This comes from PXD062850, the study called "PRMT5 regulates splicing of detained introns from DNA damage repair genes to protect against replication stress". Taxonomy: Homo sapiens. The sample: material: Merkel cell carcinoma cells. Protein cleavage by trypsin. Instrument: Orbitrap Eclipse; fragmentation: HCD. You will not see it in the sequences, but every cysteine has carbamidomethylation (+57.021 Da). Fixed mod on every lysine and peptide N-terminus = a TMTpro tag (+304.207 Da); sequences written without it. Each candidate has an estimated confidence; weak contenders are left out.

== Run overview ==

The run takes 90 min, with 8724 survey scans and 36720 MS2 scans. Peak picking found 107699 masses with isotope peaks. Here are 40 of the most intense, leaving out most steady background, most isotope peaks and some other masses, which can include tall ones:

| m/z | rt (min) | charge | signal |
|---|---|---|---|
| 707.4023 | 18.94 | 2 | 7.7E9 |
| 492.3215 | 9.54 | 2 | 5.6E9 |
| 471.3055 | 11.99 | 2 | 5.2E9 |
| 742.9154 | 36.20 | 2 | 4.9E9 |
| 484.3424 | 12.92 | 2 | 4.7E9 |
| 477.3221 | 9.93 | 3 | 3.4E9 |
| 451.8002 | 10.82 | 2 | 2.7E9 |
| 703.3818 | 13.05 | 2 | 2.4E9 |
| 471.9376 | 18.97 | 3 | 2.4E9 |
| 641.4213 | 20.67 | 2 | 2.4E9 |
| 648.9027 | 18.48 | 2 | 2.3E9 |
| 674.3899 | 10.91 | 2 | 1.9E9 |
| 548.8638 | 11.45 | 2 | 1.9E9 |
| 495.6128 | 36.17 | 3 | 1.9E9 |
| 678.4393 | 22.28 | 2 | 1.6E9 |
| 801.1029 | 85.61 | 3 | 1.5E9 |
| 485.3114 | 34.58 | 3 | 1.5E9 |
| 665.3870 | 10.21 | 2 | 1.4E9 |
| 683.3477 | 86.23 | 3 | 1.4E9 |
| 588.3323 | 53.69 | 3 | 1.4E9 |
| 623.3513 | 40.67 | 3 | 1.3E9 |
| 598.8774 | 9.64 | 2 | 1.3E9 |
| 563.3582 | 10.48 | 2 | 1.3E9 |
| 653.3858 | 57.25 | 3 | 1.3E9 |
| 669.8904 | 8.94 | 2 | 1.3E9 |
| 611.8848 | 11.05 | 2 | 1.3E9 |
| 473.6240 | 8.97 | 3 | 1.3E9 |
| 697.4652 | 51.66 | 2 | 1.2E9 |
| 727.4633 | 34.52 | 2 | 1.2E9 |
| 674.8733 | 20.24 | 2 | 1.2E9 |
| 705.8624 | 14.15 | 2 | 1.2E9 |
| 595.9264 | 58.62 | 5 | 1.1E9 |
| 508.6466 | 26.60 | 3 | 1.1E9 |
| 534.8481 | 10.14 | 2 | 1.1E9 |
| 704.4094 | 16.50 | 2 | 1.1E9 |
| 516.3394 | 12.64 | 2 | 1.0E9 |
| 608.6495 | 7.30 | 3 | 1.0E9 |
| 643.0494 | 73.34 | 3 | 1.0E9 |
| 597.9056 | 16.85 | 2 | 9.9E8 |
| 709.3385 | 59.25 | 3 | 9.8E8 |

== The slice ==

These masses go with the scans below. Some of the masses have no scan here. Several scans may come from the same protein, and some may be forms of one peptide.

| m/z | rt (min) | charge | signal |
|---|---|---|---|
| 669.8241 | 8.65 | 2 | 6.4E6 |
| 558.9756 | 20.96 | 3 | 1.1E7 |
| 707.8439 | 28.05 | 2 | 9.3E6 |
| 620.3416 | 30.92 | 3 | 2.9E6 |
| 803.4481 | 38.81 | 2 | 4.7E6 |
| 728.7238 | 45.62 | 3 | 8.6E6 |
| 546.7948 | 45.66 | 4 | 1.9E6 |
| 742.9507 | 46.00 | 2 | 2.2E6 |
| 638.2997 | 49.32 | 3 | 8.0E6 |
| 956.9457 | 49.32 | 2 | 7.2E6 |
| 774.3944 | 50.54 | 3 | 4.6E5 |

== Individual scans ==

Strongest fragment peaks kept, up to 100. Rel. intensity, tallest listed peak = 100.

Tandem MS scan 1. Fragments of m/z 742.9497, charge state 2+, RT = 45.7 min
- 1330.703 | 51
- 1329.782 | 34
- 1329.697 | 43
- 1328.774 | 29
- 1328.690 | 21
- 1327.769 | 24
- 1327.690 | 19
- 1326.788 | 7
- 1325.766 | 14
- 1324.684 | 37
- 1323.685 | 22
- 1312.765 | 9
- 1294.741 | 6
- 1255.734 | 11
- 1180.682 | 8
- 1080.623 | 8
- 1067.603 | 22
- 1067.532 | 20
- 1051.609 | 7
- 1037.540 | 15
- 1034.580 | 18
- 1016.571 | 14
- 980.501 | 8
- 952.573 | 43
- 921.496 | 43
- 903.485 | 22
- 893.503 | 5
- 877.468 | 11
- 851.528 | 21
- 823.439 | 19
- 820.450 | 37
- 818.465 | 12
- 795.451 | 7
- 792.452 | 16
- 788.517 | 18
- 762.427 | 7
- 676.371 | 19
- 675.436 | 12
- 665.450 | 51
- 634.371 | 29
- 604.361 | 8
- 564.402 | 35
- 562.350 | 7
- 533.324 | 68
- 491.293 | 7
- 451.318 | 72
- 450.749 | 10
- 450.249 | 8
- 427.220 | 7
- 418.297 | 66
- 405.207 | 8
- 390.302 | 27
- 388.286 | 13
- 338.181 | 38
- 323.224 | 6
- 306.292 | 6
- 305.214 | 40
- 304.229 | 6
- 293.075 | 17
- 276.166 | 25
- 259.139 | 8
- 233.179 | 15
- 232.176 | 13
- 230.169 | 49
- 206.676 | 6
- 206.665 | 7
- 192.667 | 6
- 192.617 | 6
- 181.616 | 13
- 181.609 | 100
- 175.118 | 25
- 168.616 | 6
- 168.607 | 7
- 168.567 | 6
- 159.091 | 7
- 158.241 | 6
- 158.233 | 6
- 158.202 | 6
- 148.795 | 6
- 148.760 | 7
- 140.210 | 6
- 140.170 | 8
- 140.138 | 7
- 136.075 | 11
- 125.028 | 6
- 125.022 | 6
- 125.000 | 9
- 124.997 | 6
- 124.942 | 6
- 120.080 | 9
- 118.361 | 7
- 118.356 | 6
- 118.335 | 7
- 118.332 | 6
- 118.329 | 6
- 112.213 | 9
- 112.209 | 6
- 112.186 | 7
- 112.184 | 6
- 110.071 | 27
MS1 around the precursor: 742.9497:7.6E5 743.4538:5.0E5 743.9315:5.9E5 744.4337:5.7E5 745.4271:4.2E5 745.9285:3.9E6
Assignment: LDTWTLK
Assignment confidence: 99%
From: Myocyte-specific enhancer factor 2D (MEF2D, Q14814)
Peaks accounted for: immonium W at 159.091 | cleaved tag at 305.214 | a1+ at 390.302 | b1+ at 418.297 | y1+ at 451.318 | b2+ at 533.324 | y2+ at 564.402 | b3+ at 634.371 | y3+ at 665.450 | a4+ at 792.452 | b4+ at 820.450 | y4+ at 851.528 | a5+ at 893.503 | b5-H2O+ at 903.485 | b5+ at 921.496 | y5+ at 952.573 | b6-H2O+ at 1016.571 | b6+ at 1034.580 | y6+ at 1067.603

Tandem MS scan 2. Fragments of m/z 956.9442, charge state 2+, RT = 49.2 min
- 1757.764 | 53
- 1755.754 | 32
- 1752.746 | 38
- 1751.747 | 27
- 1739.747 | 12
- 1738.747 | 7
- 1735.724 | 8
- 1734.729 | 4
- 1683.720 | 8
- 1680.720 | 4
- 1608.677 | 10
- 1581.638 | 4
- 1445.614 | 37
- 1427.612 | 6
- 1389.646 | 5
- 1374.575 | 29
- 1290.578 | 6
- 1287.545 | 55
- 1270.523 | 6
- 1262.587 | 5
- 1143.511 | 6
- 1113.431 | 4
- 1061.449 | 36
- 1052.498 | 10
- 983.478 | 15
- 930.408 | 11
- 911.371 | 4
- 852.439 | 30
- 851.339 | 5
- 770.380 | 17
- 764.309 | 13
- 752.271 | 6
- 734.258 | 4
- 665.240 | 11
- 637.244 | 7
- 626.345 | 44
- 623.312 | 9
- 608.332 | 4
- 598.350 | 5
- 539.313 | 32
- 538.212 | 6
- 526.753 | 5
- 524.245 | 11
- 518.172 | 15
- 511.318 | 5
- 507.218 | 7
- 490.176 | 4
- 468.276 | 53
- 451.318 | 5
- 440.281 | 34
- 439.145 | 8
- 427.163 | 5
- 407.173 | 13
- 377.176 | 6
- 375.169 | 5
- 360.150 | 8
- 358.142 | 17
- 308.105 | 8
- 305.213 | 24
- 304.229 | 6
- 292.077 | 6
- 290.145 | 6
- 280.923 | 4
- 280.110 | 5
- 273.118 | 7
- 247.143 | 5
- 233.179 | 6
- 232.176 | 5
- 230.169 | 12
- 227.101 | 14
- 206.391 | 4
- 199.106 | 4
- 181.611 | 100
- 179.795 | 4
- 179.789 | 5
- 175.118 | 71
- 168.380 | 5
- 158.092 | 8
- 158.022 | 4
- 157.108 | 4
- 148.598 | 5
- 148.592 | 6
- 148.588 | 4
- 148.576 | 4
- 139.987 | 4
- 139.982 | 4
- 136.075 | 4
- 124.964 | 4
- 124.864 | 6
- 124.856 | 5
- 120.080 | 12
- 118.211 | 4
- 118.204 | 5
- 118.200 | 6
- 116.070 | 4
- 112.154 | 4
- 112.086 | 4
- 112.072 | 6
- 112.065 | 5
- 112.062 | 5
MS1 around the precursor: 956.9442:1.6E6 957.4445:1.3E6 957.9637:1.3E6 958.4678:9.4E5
Assignment: YASPEMCFVFSDR
Assignment confidence: 99%
From: Adenylosuccinate lyase (ADSL, P30566)
Peaks accounted for: immonium R-NH3 at 112.086 | immonium F at 120.080 | immonium Y at 136.075 | y1-H2O+ at 157.108 | y1-NH3+ at 158.092 | y1+ at 175.118 | internal PE-CO at 199.106 | internal PE at 227.101 | internal FV at 247.143 | y2-NH3+ at 273.118 | internal CF-CO at 280.110 | y2+ at 290.145 | internal MC at 292.077 | cleaved tag at 305.213 | internal CF at 308.105 | internal PEM at 358.142 | y3-NH3+ at 360.150 | y3+ at 377.176 | internal CFV at 407.173 | internal MCF at 439.145 | a1+ at 440.281 | b1+ at 468.276 | y4-NH3+ at 507.218 | a2+ at 511.318 | internal PEMC at 518.172 | y4+ at 524.245 | internal MCFV at 538.212 | b2+ at 539.313 | a3+ at 598.350 | b3-H2O+ at 608.332 | y5+ at 623.312 | b3+ at 626.345 | internal PEMCF at 665.240 | internal PEMCFV at 764.309 | y6+ at 770.380 | b5+ at 852.439 | y7+ at 930.408 | b6+ at 983.478 | y8+ at 1061.449 | b7+ at 1143.511 | a8+ at 1262.587 | y10-NH3+ at 1270.523 | y10+ at 1287.545 | b8+ at 1290.578 | y11+ at 1374.575 | b9+ at 1389.646 | y12-H2O+ at 1427.612 | y12+ at 1445.614

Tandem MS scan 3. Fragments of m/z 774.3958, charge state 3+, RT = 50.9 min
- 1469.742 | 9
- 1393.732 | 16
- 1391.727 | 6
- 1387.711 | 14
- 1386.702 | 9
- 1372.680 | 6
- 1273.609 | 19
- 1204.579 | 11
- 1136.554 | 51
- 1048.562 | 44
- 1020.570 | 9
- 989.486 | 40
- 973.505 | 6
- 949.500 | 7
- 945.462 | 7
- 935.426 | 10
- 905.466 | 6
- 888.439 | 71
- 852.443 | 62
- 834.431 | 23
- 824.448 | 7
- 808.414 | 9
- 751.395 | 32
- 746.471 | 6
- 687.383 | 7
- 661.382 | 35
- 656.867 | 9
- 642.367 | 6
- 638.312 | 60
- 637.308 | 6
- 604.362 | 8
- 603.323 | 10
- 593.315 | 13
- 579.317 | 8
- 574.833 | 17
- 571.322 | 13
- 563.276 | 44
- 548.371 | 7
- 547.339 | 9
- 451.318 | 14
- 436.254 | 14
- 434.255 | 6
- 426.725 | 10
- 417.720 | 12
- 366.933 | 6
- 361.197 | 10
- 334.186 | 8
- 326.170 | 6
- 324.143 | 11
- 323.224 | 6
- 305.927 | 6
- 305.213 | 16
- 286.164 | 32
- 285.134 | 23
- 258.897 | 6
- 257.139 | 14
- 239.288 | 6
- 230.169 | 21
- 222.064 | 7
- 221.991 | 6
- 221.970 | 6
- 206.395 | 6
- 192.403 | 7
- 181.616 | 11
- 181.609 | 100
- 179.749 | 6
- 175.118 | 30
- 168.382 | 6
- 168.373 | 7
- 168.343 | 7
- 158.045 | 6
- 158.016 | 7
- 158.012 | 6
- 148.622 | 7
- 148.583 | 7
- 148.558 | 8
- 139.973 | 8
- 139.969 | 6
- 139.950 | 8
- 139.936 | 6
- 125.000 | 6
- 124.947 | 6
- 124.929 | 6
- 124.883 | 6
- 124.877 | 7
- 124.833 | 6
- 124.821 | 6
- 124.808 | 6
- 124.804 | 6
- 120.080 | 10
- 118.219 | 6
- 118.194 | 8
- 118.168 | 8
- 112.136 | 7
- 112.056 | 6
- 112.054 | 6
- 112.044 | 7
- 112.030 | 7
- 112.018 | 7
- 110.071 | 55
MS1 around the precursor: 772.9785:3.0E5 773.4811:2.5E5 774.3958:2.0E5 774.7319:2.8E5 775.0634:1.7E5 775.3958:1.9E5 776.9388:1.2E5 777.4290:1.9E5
Assignment: MSDLTPVHFTPLDSSVDR
Assignment confidence: 99%
From: Nitric oxide synthase-interacting protein (NOSIP, Q9Y314)
Peaks accounted for: immonium H at 110.071 | immonium F at 120.080 | y1+ at 175.118 | internal HF-CO at 257.139 | internal HF at 285.134 | cleaved tag at 305.213 | internal PLD at 326.170 | internal PVH at 334.186 | b1+ at 436.254 | y5+ at 563.276 | b8++ at 593.315 | y11++ at 637.308 | b3+ at 638.312 | b4+ at 751.395 | a5+ at 824.448 | b5-H2O+ at 834.431 | b5+ at 852.443 | y8+ at 888.439 | b6+ at 949.500 | y9+ at 989.486 | a7+ at 1020.570 | b7+ at 1048.562 | y10+ at 1136.554 | y11+ at 1273.609 | y12+ at 1372.680 | y13+ at 1469.742

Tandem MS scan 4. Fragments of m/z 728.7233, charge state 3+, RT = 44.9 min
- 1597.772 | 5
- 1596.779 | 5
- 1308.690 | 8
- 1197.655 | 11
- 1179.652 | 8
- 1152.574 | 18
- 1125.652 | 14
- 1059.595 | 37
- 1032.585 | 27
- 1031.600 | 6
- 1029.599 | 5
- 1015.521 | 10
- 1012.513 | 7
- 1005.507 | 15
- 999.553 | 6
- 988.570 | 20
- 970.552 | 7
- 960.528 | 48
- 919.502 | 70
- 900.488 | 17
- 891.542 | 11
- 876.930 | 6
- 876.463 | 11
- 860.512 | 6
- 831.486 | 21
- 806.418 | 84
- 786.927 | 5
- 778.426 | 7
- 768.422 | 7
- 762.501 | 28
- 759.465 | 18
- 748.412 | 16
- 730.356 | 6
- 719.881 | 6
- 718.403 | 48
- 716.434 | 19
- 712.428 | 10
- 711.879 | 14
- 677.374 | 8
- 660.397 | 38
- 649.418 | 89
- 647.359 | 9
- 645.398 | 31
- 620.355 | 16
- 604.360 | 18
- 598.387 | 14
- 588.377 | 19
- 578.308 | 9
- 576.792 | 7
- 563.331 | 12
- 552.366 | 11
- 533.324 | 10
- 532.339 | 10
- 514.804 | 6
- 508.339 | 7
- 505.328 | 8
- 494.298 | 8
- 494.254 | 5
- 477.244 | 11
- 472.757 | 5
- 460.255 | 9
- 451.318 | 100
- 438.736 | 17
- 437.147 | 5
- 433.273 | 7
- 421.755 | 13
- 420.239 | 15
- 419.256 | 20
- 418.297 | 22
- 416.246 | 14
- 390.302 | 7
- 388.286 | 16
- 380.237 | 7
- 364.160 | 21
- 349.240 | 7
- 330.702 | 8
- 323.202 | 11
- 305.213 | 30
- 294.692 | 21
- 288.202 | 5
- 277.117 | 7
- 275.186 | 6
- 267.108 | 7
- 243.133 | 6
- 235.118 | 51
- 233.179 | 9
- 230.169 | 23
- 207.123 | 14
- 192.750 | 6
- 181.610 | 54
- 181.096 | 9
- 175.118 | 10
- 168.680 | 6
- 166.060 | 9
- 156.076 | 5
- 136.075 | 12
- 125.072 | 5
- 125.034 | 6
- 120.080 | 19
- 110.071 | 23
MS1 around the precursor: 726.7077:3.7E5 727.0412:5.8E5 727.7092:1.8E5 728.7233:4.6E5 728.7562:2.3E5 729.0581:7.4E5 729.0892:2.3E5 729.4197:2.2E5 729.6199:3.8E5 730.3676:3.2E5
Assignment: LSDGELLFECAGHK
Assignment confidence: 99%
From: Angio-associated migratory cell protein (AAMP, Q13685)
Peaks accounted for: immonium H at 110.071 | immonium F at 120.080 | y2++ at 294.692 | cleaved tag at 305.213 | y3++ at 323.202 | a1+ at 390.302 | b1+ at 418.297 | internal FEC at 437.147 | y5++ at 438.736 | y1+ at 451.318 | y6-H2O++ at 494.254 | b2+ at 505.328 | y7++ at 576.792 | y2+ at 588.377 | b3+ at 620.355 | y3+ at 645.398 | b4+ at 677.374 | y4+ at 716.434 | a5+ at 778.426 | b5+ at 806.418 | y5+ at 876.463 | b6+ at 919.502 | y6+ at 1005.507 | b7+ at 1032.585 | y7+ at 1152.574 | b8+ at 1179.652 | b9+ at 1308.690 | b12+ at 1596.779 | b12+ M+1 at 1597.772
Probably mixed in: DLANLEVPHELPTK/3 at m/z 728.75, with b2+ at 533.324 | y2+ at 552.366 | b3+ at 604.360 | y3+ at 649.418 | b4+ at 718.403 | y4+ at 762.501 | b5+ at 831.486 | y5+ at 891.542 | b6+ at 960.528 | b7+ at 1059.595 | y7+ at 1125.652

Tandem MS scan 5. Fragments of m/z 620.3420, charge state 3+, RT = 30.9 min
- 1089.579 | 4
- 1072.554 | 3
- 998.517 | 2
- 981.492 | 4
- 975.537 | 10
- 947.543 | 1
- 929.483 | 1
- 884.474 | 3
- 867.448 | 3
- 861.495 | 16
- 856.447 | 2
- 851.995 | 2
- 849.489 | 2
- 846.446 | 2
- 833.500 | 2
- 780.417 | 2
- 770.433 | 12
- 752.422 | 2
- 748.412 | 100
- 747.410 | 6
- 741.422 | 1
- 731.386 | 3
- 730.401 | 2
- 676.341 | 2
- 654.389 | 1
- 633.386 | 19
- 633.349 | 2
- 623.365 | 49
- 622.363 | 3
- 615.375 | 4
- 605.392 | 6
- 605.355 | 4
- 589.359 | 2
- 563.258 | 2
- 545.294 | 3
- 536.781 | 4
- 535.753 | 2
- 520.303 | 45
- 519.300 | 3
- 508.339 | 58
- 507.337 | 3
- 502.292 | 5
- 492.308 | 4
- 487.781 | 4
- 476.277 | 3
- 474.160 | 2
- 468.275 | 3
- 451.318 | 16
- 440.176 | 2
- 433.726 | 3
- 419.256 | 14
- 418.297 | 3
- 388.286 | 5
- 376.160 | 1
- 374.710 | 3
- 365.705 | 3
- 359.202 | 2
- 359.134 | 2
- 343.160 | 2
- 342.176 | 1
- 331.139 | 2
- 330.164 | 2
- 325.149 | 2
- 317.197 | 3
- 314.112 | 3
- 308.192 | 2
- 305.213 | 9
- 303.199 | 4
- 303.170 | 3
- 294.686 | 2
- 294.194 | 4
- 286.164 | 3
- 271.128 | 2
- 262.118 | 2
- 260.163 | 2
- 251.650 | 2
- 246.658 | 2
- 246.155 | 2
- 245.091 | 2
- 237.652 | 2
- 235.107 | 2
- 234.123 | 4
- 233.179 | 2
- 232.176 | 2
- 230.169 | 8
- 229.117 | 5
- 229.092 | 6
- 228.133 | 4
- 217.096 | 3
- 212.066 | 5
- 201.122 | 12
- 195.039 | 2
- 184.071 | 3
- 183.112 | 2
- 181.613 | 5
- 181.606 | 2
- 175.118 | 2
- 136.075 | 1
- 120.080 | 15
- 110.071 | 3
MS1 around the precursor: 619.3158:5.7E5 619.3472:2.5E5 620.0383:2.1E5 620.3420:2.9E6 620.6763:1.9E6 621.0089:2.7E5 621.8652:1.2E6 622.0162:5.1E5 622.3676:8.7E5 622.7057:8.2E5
Assignment: NTIDINNFDGK
Assignment confidence: 99%
From: TATA-binding protein-associated factor 172 (BTAF1, O14981)
Peaks accounted for: immonium F at 120.080 | internal ID-CO at 201.122 | internal IN at 228.133 | internal NN at 229.092 | internal ID at 229.117 | internal NF-CO at 234.123 | internal NF at 262.118 | cleaved tag at 305.213 | internal TID at 330.164 | internal INN at 342.176 | internal DIN at 343.160 | internal NNF at 376.160 | b1+ at 419.256 | y1+ at 451.318 | a2+ at 492.308 | b2-H2O+ at 502.292 | y2+ at 508.339 | b2+ at 520.303 | y3-H2O+ at 605.355 | a3+ at 605.392 | b3-H2O+ at 615.375 | y3+ at 623.365 | b3+ at 633.386 | b4-H2O+ at 730.401 | b4-NH3+ at 731.386 | b4+ at 748.412 | y4-H2O+ at 752.422 | y4+ at 770.433 | a5+ at 833.500 | b5+ at 861.495 | y5-NH3+ at 867.448 | y5+ at 884.474 | a6+ at 947.543 | b6+ at 975.537 | y6-NH3+ at 981.492 | y6+ at 998.517 | b7-NH3+ at 1072.554 | b7+ at 1089.579

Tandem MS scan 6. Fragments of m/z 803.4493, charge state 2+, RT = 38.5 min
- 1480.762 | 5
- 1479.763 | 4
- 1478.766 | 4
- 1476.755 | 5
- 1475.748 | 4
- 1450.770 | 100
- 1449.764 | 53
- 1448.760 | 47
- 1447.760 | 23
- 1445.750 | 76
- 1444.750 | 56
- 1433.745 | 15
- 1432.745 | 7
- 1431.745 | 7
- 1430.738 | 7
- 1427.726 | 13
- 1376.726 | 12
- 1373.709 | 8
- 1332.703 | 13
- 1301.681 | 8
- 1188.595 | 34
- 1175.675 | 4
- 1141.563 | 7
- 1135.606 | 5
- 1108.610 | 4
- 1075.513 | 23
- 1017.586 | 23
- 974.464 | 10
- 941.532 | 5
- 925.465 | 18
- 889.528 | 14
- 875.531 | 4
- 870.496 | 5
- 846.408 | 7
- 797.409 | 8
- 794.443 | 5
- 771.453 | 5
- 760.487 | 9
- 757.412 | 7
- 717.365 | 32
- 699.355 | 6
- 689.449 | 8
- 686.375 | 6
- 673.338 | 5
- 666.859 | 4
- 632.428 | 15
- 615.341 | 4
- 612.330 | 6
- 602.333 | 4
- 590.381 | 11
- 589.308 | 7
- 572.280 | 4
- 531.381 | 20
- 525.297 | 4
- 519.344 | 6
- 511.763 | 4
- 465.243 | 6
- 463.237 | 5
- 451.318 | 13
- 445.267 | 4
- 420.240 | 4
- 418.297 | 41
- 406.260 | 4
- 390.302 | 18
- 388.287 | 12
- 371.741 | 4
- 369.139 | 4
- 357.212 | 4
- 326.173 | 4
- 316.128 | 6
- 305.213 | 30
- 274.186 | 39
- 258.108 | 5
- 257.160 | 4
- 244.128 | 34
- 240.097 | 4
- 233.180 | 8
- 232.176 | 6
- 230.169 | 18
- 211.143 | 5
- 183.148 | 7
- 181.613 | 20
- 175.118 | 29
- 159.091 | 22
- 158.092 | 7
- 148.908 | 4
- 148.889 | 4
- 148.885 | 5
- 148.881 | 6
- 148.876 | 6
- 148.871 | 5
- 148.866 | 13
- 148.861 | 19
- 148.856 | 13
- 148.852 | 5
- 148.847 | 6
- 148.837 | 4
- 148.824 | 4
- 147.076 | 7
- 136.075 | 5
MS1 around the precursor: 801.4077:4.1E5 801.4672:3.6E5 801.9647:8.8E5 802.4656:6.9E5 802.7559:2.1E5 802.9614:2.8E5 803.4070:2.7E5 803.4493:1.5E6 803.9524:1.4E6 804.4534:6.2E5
Assignment: LLTQEQWEVR
Assignment confidence: 99%
From: TATA-binding protein-associated factor 172 (BTAF1, O14981)
Peaks accounted for: y1-NH3+ at 158.092 | immonium W at 159.091 | y1+ at 175.118 | y2-NH3+ at 257.160 | y2+ at 274.186 | cleaved tag at 305.213 | a1+ at 390.302 | b1+ at 418.297 | b2+ at 531.381 | y4-NH3+ at 572.280 | y4+ at 589.308 | b3+ at 632.428 | y5-H2O+ at 699.355 | y5+ at 717.365 | b4+ at 760.487 | p-H2O++ at 794.443 | y6+ at 846.408 | b5+ at 889.528 | y7+ at 974.464 | b6+ at 1017.586 | y8+ at 1075.513 | y9+ at 1188.595 | b8+ at 1332.703

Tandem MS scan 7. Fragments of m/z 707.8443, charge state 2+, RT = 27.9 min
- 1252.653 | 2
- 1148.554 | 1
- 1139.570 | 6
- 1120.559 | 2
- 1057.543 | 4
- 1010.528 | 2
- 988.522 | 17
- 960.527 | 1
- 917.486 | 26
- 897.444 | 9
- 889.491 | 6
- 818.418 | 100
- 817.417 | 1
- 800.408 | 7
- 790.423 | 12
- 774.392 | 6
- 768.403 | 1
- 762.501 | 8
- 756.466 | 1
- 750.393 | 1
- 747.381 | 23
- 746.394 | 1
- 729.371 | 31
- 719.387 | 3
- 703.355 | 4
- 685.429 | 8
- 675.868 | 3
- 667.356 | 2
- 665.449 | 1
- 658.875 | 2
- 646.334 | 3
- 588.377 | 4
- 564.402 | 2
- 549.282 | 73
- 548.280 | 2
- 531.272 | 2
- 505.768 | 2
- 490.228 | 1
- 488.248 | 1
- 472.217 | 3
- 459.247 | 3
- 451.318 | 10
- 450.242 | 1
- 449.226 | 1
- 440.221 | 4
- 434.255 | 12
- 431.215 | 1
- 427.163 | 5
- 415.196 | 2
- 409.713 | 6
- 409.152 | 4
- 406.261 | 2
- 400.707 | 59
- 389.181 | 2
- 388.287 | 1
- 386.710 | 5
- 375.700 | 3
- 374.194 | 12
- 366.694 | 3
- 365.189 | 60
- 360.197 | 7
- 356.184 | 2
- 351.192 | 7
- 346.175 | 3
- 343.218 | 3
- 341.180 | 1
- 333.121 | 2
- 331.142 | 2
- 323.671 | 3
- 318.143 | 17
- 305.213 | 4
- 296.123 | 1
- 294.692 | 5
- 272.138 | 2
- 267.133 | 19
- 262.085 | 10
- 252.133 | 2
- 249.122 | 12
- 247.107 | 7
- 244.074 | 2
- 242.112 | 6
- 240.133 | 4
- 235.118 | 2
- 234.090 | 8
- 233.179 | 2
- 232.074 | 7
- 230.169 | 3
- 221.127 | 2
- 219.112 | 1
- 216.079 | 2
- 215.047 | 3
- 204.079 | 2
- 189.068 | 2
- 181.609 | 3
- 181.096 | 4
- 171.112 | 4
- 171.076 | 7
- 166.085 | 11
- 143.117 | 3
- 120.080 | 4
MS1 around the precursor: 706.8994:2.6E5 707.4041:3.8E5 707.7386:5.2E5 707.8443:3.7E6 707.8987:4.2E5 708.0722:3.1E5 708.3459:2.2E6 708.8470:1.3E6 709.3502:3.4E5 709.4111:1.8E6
Assignment: EDPTAVACTF
Assignment confidence: 99%
From: Coatomer subunit gamma-1 (COPG1, Q9Y678)
Peaks accounted for: immonium F at 120.080 | internal AV-CO at 143.117 | y1+ at 166.085 | internal AV at 171.112 | internal AC-CO at 204.079 | internal AC at 232.074 | internal CT-CO at 234.090 | internal CT-H2O at 244.074 | y2-H2O+ at 249.122 | internal CT at 262.085 | y2+ at 267.133 | cleaved tag at 305.213 | internal VAC at 331.142 | internal ACT at 333.121 | a1+ at 406.261 | y3-H2O+ at 409.152 | y3+ at 427.163 | b1+ at 434.255 | b2-H2O+ at 531.272 | b2+ at 549.282 | b3+ at 646.334 | a4+ at 719.387 | b4-H2O+ at 729.371 | b4+ at 747.381 | a5+ at 790.423 | b5-H2O+ at 800.408 | b5+ at 818.418 | a6+ at 889.491 | b6+ at 917.486 | a7+ at 960.527 | b7+ at 988.522 | a8+ at 1120.559 | b8+ at 1148.554

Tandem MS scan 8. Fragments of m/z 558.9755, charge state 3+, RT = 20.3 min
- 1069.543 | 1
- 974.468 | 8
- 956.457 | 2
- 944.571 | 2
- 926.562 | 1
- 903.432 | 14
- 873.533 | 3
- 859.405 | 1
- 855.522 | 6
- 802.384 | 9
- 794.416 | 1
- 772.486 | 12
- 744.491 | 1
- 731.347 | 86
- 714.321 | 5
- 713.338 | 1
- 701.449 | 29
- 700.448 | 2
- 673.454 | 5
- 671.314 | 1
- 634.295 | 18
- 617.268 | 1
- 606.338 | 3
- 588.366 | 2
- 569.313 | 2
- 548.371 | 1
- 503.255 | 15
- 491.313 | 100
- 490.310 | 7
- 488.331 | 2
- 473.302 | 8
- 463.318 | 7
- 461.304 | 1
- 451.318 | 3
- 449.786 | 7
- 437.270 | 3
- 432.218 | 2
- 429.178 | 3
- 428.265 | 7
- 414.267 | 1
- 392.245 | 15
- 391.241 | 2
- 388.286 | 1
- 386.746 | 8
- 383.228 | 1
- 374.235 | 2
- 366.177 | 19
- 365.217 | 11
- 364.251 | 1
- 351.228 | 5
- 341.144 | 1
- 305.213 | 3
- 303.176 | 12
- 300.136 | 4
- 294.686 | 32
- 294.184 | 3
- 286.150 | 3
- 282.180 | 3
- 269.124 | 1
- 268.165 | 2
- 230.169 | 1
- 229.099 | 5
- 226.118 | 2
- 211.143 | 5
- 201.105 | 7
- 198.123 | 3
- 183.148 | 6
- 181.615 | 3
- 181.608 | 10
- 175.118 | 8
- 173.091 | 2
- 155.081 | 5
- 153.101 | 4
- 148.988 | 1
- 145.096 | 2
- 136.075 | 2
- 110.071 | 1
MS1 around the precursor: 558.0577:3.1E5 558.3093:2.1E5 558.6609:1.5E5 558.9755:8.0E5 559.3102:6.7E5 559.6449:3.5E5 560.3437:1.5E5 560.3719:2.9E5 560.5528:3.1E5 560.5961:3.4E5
Assignment: SVPLATAPMAEQR
Assignment confidence: 99%
From: Coatomer subunit gamma-1 (COPG1, Q9Y678)
Peaks accounted for: internal AT-CO at 145.096 | internal AT-H2O at 155.081 | internal AT at 173.091 | y1+ at 175.118 | internal PL-CO at 183.148 | internal PM-CO at 201.105 | internal PL at 211.143 | internal PM at 229.099 | internal PLA at 282.180 | y2-NH3+ at 286.150 | internal APM at 300.136 | y2+ at 303.176 | cleaved tag at 305.213 | a1+ at 364.251 | y6++ at 366.177 | internal PLAT at 383.228 | b1+ at 392.245 | internal PMAE at 429.178 | y3+ at 432.218 | a2+ at 463.318 | b2-H2O+ at 473.302 | b2+ at 491.313 | y4+ at 503.255 | b3+ at 588.366 | y5-NH3+ at 617.268 | y5+ at 634.295 | a4+ at 673.454 | b4+ at 701.449 | y6-H2O+ at 713.338 | y6-NH3+ at 714.321 | y6+ at 731.347 | a5+ at 744.491 | b5+ at 772.486 | y7+ at 802.384 | b6-H2O+ at 855.522 | b6+ at 873.533 | y8+ at 903.432 | b7-H2O+ at 926.562 | b7+ at 944.571 | y9-H2O+ at 956.457 | y9+ at 974.468 | y10-H2O+ at 1069.543

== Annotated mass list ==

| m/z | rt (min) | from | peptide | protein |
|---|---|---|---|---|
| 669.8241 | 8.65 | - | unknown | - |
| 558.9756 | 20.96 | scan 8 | SVPLATAPMAEQR | COPG1 |
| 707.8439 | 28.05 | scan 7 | EDPTAVACTF | COPG1 |
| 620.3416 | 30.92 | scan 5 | NTIDINNFDGK | BTAF1 |
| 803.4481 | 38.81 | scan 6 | LLTQEQWEVR | BTAF1 |
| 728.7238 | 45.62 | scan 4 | LSDGELLFECAGHK | AAMP |
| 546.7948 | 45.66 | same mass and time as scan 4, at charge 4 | LSDGELLFECAGHK | AAMP |
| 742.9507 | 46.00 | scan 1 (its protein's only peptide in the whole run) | LDTWTLK | MEF2D (rests on one peptide) |
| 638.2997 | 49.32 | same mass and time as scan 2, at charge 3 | YASPEMCFVFSDR | ADSL |
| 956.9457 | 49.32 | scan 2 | YASPEMCFVFSDR | ADSL |
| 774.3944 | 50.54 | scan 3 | MSDLTPVHFTPLDSSVDR | NOSIP |

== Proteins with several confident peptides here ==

- Scans 5 and 6: 2 peptides of TATA-binding protein-associated factor 172 (BTAF1, O14981). These scans cover residues 397-406 and 1059-1069 of its 1849 residues.
- Scans 7 and 8: 2 peptides of Coatomer subunit gamma-1 (COPG1, Q9Y678). These scans cover residues 578-590 and 715-724 of its 874 residues.